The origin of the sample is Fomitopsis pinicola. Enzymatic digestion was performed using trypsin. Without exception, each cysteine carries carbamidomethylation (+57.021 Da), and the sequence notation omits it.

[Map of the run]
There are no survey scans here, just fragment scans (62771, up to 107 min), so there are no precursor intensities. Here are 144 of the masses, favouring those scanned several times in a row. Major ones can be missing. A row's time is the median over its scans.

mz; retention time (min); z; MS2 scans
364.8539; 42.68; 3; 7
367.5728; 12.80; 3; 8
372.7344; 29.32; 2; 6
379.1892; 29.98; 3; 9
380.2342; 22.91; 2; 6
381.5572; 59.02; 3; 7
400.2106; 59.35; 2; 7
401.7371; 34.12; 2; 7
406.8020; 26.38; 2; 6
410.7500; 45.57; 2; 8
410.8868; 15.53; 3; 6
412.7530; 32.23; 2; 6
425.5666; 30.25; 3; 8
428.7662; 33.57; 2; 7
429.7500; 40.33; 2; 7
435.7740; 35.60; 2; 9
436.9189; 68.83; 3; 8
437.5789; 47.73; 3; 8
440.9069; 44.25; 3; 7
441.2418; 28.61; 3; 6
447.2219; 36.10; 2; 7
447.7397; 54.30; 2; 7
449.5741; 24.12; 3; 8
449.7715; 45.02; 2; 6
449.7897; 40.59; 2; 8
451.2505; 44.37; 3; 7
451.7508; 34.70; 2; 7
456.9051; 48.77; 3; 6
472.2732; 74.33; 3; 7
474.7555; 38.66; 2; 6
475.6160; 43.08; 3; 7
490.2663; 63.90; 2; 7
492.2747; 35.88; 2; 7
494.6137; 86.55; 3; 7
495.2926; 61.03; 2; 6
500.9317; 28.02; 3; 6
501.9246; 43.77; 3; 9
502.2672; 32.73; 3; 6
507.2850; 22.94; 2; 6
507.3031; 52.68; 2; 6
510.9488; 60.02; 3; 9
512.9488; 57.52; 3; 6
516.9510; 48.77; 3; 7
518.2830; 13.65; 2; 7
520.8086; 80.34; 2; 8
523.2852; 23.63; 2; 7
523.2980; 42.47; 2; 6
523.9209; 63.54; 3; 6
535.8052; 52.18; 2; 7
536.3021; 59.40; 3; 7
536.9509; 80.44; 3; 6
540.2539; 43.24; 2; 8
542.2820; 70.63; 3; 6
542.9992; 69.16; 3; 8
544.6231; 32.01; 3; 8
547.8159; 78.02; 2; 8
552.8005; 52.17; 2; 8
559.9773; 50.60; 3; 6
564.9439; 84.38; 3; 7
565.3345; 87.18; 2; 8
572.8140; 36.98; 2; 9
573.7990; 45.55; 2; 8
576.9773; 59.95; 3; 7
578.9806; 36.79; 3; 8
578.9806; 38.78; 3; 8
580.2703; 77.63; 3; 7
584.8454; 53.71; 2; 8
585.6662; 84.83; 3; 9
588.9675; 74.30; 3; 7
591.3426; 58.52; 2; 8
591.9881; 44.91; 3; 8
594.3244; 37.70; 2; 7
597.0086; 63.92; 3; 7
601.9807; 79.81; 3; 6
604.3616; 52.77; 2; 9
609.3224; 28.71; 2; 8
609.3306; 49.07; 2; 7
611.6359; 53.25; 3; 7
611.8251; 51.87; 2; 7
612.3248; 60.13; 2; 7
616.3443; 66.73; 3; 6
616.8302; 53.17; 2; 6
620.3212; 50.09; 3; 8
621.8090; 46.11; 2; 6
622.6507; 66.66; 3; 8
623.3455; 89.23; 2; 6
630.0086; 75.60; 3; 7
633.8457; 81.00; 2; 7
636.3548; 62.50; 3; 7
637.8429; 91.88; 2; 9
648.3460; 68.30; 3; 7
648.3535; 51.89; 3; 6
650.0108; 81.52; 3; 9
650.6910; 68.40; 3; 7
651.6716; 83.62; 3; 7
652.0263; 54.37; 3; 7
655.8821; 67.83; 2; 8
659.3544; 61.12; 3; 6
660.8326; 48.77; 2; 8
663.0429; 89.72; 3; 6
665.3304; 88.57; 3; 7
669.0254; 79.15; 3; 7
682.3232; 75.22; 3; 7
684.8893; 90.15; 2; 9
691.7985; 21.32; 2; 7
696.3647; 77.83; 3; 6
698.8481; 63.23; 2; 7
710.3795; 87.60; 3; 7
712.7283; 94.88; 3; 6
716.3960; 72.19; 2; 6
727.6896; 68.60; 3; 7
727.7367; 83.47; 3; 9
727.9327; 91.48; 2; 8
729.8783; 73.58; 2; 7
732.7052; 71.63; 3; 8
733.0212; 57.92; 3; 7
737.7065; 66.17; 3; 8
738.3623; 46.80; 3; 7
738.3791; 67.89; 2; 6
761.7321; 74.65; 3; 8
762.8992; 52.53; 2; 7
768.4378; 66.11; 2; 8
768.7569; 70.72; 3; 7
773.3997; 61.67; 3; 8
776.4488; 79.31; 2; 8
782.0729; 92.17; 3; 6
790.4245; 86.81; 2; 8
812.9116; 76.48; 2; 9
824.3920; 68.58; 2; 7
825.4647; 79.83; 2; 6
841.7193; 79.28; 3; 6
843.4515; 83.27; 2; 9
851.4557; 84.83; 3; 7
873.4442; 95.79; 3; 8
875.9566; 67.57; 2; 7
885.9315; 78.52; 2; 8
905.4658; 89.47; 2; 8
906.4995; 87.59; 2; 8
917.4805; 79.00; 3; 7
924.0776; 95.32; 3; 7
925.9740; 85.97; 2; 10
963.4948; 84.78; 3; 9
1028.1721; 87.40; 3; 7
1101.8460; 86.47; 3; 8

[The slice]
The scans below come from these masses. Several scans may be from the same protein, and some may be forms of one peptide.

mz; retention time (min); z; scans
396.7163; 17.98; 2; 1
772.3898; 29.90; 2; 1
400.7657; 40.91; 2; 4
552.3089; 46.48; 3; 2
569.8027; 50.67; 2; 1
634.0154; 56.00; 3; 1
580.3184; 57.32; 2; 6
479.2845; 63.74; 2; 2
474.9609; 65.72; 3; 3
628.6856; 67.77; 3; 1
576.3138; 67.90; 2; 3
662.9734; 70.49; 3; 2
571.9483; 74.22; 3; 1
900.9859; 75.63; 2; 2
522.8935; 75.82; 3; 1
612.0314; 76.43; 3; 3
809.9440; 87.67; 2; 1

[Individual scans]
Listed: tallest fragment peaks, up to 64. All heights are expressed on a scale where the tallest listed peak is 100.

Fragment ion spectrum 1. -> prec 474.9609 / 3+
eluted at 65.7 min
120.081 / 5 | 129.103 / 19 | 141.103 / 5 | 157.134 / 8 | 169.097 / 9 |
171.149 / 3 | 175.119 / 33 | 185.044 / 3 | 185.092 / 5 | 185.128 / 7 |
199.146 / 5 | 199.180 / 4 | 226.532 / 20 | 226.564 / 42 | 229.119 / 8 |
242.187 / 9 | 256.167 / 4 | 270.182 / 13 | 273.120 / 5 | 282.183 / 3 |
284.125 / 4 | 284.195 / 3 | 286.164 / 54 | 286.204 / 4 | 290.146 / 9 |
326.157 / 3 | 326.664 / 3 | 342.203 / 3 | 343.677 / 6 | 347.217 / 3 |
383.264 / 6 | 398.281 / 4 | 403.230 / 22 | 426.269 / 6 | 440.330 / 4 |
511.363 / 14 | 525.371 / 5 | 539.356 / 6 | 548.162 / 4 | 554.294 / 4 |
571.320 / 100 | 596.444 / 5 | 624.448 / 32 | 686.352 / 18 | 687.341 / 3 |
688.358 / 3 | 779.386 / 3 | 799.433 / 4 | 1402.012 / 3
Labelled peaks: 175.119 -> y1, 290.146 -> y2, 403.230 -> y3, 571.320 -> y5, 286.164 -> y5^2, 686.352 -> y6, 343.677 -> y6^2, 799.433 -> y7, 242.187 -> b2, 511.363 -> b5, 624.448 -> b6, 273.120 -> y2-NH3, 554.294 -> y5-NH3, 141.103 -> internal PA-CO, 157.134 -> internal AL-CO, 169.097 -> internal PA, 171.149 -> internal VV-CO, 185.128 -> internal AL, 199.146 -> internal VV, 229.119 -> internal ID, 270.182 -> internal VVA, 282.183 -> internal PAI, 284.125 -> internal DPA, 284.195 -> internal VAL, 342.203 -> internal LID, 383.264 -> internal VVAL
Call: LKVVALIDPAIDR, 0.99
Protein: NAD binding dehydrogenase (FOMPIDRAFT_1021223, S8ETQ8, Fomitopsis schrenkii)

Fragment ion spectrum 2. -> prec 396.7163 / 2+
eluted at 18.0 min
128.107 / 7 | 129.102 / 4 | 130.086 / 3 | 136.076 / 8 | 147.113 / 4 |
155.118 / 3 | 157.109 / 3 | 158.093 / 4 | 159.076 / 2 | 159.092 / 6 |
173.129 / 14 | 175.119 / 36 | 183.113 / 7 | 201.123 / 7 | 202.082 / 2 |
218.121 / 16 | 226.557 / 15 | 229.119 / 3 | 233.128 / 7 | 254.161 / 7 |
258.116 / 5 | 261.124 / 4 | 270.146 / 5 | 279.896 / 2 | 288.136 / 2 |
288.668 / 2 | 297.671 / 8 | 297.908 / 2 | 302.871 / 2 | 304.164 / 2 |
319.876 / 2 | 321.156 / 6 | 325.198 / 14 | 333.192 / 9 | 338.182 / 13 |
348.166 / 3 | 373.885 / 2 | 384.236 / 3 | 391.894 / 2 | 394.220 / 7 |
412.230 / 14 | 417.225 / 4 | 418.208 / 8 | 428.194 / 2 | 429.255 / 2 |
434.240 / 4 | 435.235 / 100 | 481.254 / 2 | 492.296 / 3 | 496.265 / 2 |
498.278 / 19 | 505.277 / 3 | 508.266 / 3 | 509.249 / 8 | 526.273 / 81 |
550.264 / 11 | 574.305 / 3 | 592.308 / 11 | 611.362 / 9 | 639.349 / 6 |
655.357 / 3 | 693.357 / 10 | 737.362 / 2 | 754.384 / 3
Labelled peaks: 147.113 -> y1, 333.192 -> y2, 434.240 -> y3, 505.277 -> y4, 592.308 -> y5, 693.357 -> y6, 201.123 -> b2, 129.102 -> y1-H2O, 130.086 -> y1-NH3, 183.113 -> b2-H2O, 270.146 -> b3-H2O, 173.129 -> a2, 159.092 -> imm(W)
Call: VTSATWK, 0.99
Protein: NAD binding dehydrogenase (FOMPIDRAFT_1021223, S8ETQ8, Fomitopsis schrenkii)
Looks chimeric with: RPASNIDPYR/3 at m/z 396.88, with 175.119 -> y1, 254.161 -> b2, 325.198 -> b3, 338.182 -> y2, 412.230 -> b4, 435.235 -> y3, 526.273 -> b5, 550.264 -> y4, 754.384 -> b7

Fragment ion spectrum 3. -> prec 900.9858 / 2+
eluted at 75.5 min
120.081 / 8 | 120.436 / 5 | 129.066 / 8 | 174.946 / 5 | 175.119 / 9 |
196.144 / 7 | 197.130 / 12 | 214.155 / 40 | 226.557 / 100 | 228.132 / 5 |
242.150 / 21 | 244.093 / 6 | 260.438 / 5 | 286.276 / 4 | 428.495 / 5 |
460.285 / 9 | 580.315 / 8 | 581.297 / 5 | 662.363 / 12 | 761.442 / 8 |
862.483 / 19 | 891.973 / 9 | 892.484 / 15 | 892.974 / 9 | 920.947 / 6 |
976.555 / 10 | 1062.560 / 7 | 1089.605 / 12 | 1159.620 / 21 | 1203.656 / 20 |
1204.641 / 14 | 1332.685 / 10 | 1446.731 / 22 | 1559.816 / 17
Labelled peaks: 175.119 -> y1, 460.285 -> y4, 662.363 -> y6, 761.442 -> y7, 862.483 -> y8, 1089.605 -> y10, 1203.656 -> y11, 1332.685 -> y12, 1446.731 -> y13, 1559.816 -> y14, 242.150 -> b2, 580.315 -> b5-H2O, 581.297 -> b5-NH3, 214.155 -> a2, 891.973 -> p-H2O^2, 892.484 -> p-NH3^2, 228.132 -> internal IN, 244.093 -> internal NE
Call: QIINENNLTVMATIAR, 0.99
Protein: NAD binding dehydrogenase (FOMPIDRAFT_1021223, S8ETQ8, Fomitopsis schrenkii)

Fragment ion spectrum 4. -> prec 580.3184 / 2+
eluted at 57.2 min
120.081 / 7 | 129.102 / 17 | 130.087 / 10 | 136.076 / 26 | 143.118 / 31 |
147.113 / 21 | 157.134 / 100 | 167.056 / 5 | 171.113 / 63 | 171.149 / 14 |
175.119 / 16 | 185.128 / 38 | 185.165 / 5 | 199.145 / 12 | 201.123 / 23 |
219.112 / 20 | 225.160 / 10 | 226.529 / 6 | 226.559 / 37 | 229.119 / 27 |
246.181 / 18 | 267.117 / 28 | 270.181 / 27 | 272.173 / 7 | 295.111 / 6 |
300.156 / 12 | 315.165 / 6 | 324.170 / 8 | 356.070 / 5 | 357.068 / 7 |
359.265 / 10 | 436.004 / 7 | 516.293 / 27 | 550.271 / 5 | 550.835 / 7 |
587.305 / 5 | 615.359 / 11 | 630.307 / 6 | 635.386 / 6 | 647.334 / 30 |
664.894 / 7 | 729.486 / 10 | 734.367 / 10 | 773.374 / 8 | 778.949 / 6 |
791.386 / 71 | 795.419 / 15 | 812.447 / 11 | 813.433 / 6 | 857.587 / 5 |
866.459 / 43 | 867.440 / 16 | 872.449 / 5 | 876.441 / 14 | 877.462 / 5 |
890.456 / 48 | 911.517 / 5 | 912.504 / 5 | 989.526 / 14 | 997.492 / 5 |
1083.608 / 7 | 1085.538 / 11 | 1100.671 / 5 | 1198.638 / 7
Labelled peaks: 175.119 -> y1, 647.334 -> y5, 324.170 -> y5^2, 734.367 -> y6, 791.386 -> y7, 890.456 -> y8, 989.526 -> y9, 171.113 -> b2, 270.181 -> b3, 630.307 -> y5-NH3, 773.374 -> y7-H2O, 872.449 -> y8-H2O, 143.118 -> a2, 120.081 -> imm(F)
Call: AVVVGSPPMFR, 0.99
Protein: NAD binding dehydrogenase (FOMPIDRAFT_1021223, S8ETQ8, Fomitopsis schrenkii)
Looks chimeric with: AIDLVENEKGTVIIVK/3 at m/z 581.01, with 147.113 -> y1, 185.128 -> b2, 246.181 -> y2, 300.156 -> b3, 359.265 -> y3, 729.486 -> y7, 857.587 -> y8, 1100.671 -> y10

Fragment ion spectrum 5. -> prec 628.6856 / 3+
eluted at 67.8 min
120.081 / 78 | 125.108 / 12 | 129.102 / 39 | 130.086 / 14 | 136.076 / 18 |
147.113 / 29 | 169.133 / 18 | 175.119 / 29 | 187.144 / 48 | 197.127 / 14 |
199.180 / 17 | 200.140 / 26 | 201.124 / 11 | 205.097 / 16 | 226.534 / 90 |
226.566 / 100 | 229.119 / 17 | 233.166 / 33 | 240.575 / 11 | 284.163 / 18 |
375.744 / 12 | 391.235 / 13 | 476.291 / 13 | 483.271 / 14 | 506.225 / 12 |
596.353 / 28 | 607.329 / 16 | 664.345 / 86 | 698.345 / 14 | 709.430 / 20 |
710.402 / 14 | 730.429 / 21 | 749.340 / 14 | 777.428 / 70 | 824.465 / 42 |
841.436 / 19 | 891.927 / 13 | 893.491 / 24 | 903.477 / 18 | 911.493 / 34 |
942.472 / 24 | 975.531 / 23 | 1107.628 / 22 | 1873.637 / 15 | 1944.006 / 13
Labelled peaks: 175.119 -> y1, 476.291 -> y4, 607.329 -> y5, 664.345 -> y6, 777.428 -> y7, 483.271 -> b5, 596.353 -> b6, 709.430 -> b7, 824.465 -> b8, 911.493 -> b9, 1107.628 -> b11, 893.491 -> b9-H2O, 284.163 -> internal SPV
Call: RPSAAILDSPVIGMTSIR, 0.99
Protein: NAD binding dehydrogenase (FOMPIDRAFT_1021223, S8ETQ8, Fomitopsis schrenkii)

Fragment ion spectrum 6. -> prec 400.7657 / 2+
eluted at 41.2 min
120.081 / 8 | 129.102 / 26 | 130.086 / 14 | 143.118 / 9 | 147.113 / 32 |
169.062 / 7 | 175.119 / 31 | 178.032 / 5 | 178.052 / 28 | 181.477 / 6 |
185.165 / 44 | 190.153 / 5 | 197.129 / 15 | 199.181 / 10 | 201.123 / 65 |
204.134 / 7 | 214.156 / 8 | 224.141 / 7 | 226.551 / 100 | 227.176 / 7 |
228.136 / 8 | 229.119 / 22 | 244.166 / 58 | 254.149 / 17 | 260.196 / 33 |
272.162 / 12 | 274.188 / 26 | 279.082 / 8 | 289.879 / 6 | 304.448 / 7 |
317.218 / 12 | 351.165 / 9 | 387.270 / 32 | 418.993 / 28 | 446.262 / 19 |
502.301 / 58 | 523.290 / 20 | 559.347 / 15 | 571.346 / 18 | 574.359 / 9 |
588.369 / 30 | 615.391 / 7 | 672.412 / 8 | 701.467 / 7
Labelled peaks: nothing assigned
Call: no reliable match

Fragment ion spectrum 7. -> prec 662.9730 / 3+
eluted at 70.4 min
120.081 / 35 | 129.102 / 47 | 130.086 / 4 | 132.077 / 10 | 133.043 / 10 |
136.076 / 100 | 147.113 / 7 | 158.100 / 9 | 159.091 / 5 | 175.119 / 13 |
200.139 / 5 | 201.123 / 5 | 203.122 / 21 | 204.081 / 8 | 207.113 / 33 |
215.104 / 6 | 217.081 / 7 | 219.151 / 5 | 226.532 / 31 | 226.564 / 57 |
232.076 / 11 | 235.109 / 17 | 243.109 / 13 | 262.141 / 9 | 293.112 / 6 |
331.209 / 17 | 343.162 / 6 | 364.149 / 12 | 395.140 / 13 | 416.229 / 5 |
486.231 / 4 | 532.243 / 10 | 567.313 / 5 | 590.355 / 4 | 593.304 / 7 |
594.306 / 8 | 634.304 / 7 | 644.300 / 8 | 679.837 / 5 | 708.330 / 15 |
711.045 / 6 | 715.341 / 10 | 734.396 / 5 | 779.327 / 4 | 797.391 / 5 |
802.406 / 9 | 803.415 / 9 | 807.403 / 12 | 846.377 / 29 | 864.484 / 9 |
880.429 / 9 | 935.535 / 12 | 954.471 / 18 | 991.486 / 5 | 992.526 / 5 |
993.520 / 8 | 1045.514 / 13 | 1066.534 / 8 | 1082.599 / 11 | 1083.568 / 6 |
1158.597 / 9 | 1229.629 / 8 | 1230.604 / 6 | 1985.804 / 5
Labelled peaks: 147.113 -> y1, 262.141 -> y2, 634.304 -> y4, 846.377 -> y6, 1045.514 -> y8, 1158.597 -> y9, 1229.629 -> y10, 679.837 -> y11^2, 235.109 -> b2, 395.140 -> b3, 129.102 -> y1-H2O, 130.086 -> y1-NH3, 207.113 -> a2, 364.149 -> internal AYE, 133.043 -> imm(C(cam)), 136.076 -> imm(Y), 159.091 -> imm(W)
Call: YACAYEAIAKPDWWDK, 0.99
Protein: NAD binding dehydrogenase (FOMPIDRAFT_1021223, S8ETQ8, Fomitopsis schrenkii)
Looks chimeric with: AAKPGYVDVQFVDFDGVR/3 at m/z 661.67, with 175.119 -> y1, 331.209 -> y3, 593.304 -> y5, 708.330 -> y6, 802.406 -> b8, 807.403 -> y7, 954.471 -> y8

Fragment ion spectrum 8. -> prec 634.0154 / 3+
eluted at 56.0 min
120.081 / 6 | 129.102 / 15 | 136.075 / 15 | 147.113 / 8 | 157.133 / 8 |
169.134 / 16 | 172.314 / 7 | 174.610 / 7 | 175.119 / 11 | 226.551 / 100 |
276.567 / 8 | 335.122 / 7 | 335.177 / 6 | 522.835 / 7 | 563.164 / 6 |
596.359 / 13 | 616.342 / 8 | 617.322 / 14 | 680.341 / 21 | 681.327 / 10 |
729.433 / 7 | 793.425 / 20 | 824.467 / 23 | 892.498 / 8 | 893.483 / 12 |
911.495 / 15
Compared with scan 5, this peptide measures about 15.99 Da heavier. The peaks in common include scan 5's b6, b8, b9 and y1. Shifted by that mass: that scan's y6 to 680.341, y7 to 793.425.
Labelled peaks: 175.119 -> y1, 680.341 -> y6, 793.425 -> y7, 892.498 -> y8, 596.359 -> b6, 824.467 -> b8, 911.495 -> b9, 616.342 -> y6-CH4SO, 893.483 -> b9-H2O
Call: RPSAAILDSPVIGM[+15.9949]TSIR, 0.90
Protein: NAD binding dehydrogenase (FOMPIDRAFT_1021223, S8ETQ8, Fomitopsis schrenkii)

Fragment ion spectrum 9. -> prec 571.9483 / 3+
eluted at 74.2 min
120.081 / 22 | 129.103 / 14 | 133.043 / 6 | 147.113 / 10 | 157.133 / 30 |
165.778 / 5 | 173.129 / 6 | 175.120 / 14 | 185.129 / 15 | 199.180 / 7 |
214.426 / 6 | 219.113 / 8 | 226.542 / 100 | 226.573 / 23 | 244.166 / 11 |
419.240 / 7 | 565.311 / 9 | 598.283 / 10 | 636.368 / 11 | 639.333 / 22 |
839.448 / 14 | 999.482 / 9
Labelled peaks: 175.120 -> y1, 639.333 -> y5, 839.448 -> y7, 999.482 -> y8, 185.129 -> b2, 598.283 -> b7-H2O, 157.133 -> a2, 133.043 -> imm(C(cam))
Call: AIADSGTVCSIGYMLR, 0.90
Protein: NAD binding dehydrogenase (FOMPIDRAFT_1021223, S8ETQ8, Fomitopsis schrenkii)

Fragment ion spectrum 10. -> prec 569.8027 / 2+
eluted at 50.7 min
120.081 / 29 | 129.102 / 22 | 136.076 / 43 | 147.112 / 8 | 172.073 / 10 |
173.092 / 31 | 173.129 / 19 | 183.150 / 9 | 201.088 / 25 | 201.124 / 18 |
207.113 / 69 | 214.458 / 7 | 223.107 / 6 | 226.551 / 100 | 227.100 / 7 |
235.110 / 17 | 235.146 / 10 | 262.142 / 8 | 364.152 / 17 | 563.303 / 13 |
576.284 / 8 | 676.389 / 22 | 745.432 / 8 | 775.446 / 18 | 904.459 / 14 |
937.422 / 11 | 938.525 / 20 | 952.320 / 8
Labelled peaks: 147.112 -> y1, 262.142 -> y2, 563.303 -> y5, 676.389 -> y6, 775.446 -> y7, 938.525 -> y8, 201.088 -> b2, 364.152 -> b3, 129.102 -> y1-H2O, 173.092 -> a2, 136.076 -> imm(Y)
Call: AEYVLSTLDK, 0.99
Protein: NADH:ubiquinone oxidoreductase-like 20kDa subunit domain-containing protein (FOMPIDRAFT_1021681, S8EIC3, Fomitopsis schrenkii)

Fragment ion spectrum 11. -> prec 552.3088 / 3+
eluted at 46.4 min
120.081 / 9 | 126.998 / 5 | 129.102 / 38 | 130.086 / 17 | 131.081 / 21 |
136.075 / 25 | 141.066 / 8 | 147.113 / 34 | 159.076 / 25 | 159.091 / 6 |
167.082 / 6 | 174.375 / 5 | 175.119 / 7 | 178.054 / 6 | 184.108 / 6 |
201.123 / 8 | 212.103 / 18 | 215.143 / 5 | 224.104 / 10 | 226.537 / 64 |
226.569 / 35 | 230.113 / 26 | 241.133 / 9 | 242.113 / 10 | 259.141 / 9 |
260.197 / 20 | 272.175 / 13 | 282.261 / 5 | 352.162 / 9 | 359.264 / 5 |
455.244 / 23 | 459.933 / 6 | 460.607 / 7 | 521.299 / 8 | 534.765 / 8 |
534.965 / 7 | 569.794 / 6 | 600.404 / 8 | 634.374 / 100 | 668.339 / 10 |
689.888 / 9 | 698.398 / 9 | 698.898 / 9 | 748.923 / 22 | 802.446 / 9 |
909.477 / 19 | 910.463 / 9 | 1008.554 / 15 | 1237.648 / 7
Labelled peaks: 147.113 -> y1, 260.197 -> y2, 359.264 -> y3, 600.404 -> y5, 634.374 -> y11^2, 698.398 -> y12^2, 748.923 -> y13^2, 159.076 -> b2, 129.102 -> y1-H2O, 130.086 -> y1-NH3, 689.888 -> y12-NH3^2, 141.066 -> b2-H2O, 242.113 -> b3-H2O, 131.081 -> a2, 668.339 -> internal PGRDIE, 698.898 -> y12^2 iso1
Call: GTTQPGRDIELQVLK, 0.99
Protein: NAD binding dehydrogenase (FOMPIDRAFT_1021223, S8ETQ8, Fomitopsis schrenkii)

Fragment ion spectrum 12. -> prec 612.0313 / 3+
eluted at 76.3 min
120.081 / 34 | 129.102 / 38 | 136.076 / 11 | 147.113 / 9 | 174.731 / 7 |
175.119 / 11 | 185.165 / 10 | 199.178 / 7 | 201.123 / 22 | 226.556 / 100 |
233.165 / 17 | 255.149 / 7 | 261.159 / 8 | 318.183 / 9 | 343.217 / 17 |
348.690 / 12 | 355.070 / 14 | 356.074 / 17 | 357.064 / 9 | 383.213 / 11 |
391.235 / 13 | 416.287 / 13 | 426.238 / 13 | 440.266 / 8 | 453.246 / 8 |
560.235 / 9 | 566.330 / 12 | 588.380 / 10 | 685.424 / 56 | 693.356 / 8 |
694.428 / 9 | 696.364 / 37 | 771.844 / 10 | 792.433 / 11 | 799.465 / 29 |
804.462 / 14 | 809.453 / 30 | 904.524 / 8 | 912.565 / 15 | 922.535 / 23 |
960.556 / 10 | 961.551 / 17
Labelled peaks: 147.113 -> y1, 416.287 -> y4, 685.424 -> y7, 343.217 -> y7^2, 799.465 -> y8, 696.364 -> b6, 348.690 -> b6^2, 809.453 -> b7, 922.535 -> b8, 129.102 -> y1-H2O, 391.235 -> y8-H2O^2, 792.433 -> b7-NH3, 904.524 -> b8-H2O, 566.330 -> b10-H2O^2, 201.123 -> a2, 426.238 -> internal PATGV, 453.246 -> internal PQNL
Call: DIKPQNLLLNPATGVLK, 0.99
Protein: Pkinase-domain-containing protein (DAEQUDRAFT_729977, A0A165N9U8, Daedalea quercina)

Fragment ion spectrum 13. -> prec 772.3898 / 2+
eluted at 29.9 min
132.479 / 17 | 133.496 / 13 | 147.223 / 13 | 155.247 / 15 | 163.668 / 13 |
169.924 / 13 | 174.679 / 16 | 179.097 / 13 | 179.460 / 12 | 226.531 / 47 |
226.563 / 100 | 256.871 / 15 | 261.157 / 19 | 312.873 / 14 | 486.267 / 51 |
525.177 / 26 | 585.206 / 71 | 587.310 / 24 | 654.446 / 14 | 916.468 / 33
Labelled peaks: 261.157 -> y2, 486.267 -> y4, 587.310 -> y5, 916.468 -> y8
Call: QGSNQLSLETPQNK, 0.90
Protein: NADH:ubiquinone oxidoreductase-like 20kDa subunit domain-containing protein (FOMPIDRAFT_1021681, S8EIC3, Fomitopsis schrenkii)

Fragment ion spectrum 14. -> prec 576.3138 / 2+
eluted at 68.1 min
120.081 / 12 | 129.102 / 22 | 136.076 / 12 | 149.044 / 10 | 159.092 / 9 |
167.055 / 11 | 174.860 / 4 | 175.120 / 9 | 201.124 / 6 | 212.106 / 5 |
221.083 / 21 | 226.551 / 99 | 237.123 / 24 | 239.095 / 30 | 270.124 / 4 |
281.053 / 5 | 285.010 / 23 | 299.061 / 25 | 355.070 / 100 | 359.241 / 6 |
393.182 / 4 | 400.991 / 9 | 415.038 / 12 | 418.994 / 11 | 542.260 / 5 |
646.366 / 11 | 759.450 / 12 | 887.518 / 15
Labelled peaks: 175.120 -> y1, 359.241 -> y3, 646.366 -> y5, 759.450 -> y6, 887.518 -> y7, 393.182 -> b3, 237.123 -> a2, 136.076 -> imm(Y), 159.092 -> imm(W)
Call: TYQLTWAIR, 0.99
Protein: NAD binding dehydrogenase (FOMPIDRAFT_1021223, S8ETQ8, Fomitopsis schrenkii)

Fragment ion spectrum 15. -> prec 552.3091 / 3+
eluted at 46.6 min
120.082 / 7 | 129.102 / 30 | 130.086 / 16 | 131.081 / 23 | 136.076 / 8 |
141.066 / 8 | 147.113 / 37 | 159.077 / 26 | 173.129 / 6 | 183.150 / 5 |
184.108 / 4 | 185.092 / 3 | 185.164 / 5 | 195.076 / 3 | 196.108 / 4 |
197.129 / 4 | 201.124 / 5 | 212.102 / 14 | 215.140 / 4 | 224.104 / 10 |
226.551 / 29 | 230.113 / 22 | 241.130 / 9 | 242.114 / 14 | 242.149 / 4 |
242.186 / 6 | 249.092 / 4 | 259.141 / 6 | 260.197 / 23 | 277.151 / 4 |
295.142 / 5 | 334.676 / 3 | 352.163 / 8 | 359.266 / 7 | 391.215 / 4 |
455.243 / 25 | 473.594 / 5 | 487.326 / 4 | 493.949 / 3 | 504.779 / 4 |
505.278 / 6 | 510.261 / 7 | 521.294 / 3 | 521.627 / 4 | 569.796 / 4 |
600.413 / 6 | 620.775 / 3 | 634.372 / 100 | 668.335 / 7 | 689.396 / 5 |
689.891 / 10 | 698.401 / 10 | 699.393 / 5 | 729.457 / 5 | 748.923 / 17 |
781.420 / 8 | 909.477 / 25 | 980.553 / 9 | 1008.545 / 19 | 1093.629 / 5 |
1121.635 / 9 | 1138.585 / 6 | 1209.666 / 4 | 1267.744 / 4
Same precursor as scan 11 and at about the same time. Shared peaks include that scan's b2, y1, y2, y3, y5, y11^2, y12^2 and y13^2.
Labelled peaks: 147.113 -> y1, 260.197 -> y2, 359.266 -> y3, 487.326 -> y4, 600.413 -> y5, 729.457 -> y6, 1267.744 -> y11, 634.372 -> y11^2, 698.401 -> y12^2, 748.923 -> y13^2, 159.077 -> b2, 129.102 -> y1-H2O, 130.086 -> y1-NH3, 242.186 -> y2-H2O, 689.396 -> y12-H2O^2, 689.891 -> y12-NH3^2, 141.066 -> b2-H2O, 242.114 -> b3-H2O, 131.081 -> a2, 212.102 -> internal TQ-H2O, 230.113 -> internal TQ, 242.149 -> internal LQ, 668.335 -> internal PGRDIE
Call: GTTQPGRDIELQVLK, 0.99
Protein: NAD binding dehydrogenase (FOMPIDRAFT_1021223, S8ETQ8, Fomitopsis schrenkii)

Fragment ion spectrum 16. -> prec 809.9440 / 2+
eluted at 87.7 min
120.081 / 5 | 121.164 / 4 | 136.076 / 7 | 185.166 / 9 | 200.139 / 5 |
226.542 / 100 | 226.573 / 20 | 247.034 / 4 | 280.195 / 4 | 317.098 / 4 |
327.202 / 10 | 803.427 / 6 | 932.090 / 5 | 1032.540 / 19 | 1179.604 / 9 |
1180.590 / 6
Labelled peaks: 803.427 -> y7, 1032.540 -> y9, 1179.604 -> y10, 327.202 -> b3, 185.166 -> a2, 120.081 -> imm(F)
Call: LVNLFTQDIIDTAR, 0.90
Protein: Histone deacetylase interacting domain-containing protein (FOMPIDRAFT_1111476, S8ES65, Fomitopsis schrenkii)

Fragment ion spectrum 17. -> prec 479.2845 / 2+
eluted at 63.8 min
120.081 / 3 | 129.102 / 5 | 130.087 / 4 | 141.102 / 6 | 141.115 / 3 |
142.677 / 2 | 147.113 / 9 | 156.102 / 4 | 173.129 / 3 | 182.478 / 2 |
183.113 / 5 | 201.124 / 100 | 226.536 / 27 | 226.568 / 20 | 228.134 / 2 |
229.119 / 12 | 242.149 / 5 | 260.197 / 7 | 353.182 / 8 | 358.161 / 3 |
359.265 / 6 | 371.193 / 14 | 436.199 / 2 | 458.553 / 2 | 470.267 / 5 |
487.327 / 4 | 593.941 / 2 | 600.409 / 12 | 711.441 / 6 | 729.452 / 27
Against scan 11, the neutral mass is about 697.35 Da lighter. The peaks in common include that scan's y1, y2, y3 and y5.
Labelled peaks: 147.113 -> y1, 260.197 -> y2, 359.265 -> y3, 487.327 -> y4, 600.409 -> y5, 729.452 -> y6, 229.119 -> b2, 358.161 -> b3, 129.102 -> y1-H2O, 130.087 -> y1-NH3, 711.441 -> y6-H2O, 201.124 -> a2, 228.134 -> internal QV, 242.149 -> internal LQ, 353.182 -> internal ELQ-H2O, 371.193 -> internal ELQ
Call: DIELQVLK, 0.75 or DIEIQVLK, 0.25
These differ only by I and L, which have the same mass.
Protein: NAD binding dehydrogenase (FOMPIDRAFT_1021223, S8ETQ8, Fomitopsis schrenkii)

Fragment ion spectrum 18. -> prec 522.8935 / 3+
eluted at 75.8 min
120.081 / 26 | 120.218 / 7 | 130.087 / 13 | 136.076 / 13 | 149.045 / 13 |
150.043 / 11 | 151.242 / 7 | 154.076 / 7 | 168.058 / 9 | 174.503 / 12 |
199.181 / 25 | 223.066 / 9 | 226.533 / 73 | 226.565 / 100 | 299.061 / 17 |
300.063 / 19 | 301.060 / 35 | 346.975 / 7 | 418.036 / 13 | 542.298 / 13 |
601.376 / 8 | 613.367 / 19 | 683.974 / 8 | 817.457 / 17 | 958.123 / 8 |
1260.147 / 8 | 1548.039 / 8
Labelled peaks: 154.076 -> y2^2, 130.087 -> y1-NH3
Call: SLGCNHMTCAKCK, 0.45
Protein: RBR-type E3 ubiquitin transferase (FOMPIDRAFT_1057980, S8FSE0, Fomitopsis schrenkii), if the peptide is right

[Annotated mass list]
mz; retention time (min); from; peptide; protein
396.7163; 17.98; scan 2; VTSATWK; NAD binding dehydrogenase (S8ETQ8)
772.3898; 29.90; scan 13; QGSNQLSLETPQNK; NADH:ubiquinone oxidoreductase-like 20kDa subunit domain-containing protein (S8EIC3)
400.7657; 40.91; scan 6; unassigned; -
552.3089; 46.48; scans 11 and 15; GTTQPGRDIELQVLK; NAD binding dehydrogenase (S8ETQ8)
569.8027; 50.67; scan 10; AEYVLSTLDK; NADH:ubiquinone oxidoreductase-like 20kDa subunit domain-containing protein (S8EIC3)
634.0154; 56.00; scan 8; RPSAAILDSPVIGM[+15.9949]TSIR; NAD binding dehydrogenase (S8ETQ8)
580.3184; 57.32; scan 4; AVVVGSPPMFR; NAD binding dehydrogenase (S8ETQ8)
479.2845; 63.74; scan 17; DIELQVLK (I or L uncertain); NAD binding dehydrogenase (S8ETQ8)
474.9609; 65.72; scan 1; LKVVALIDPAIDR; NAD binding dehydrogenase (S8ETQ8)
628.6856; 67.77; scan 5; RPSAAILDSPVIGMTSIR; NAD binding dehydrogenase (S8ETQ8)
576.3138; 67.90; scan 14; TYQLTWAIR; NAD binding dehydrogenase (S8ETQ8)
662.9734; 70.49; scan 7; YACAYEAIAKPDWWDK; NAD binding dehydrogenase (S8ETQ8)
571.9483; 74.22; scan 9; AIADSGTVCSIGYMLR; NAD binding dehydrogenase (S8ETQ8)
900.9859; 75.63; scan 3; QIINENNLTVMATIAR; NAD binding dehydrogenase (S8ETQ8)
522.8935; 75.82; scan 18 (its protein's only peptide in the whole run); SLGCNHMTCAKCK (only a guess); RBR-type E3 ubiquitin transferase (S8FSE0), if the peptide is right (rests on one peptide)
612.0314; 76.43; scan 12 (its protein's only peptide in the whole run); DIKPQNLLLNPATGVLK; Pkinase-domain-containing protein (A0A165N9U8) (rests on one peptide)
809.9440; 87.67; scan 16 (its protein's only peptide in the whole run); LVNLFTQDIIDTAR; Histone deacetylase interacting domain-containing protein (S8ES65) (rests on one peptide)

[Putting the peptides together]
- Scans 1, 2, 3, 4, 5, 7, 8, 9, 11, 14, 15 and 17: 10 peptides of NAD binding dehydrogenase (FOMPIDRAFT_1021223, S8ETQ8, Fomitopsis schrenkii). These scans cover residues 6-23, 95-107, 148-173, 203-218, 228-259, 322-328 and 426-434 of its 446 residues.
- Scans 10 and 13: 2 peptides of NADH:ubiquinone oxidoreductase-like 20kDa subunit domain-containing protein (FOMPIDRAFT_1021681, S8EIC3, Fomitopsis schrenkii). These scans cover residues 62-85 of its 229 residues.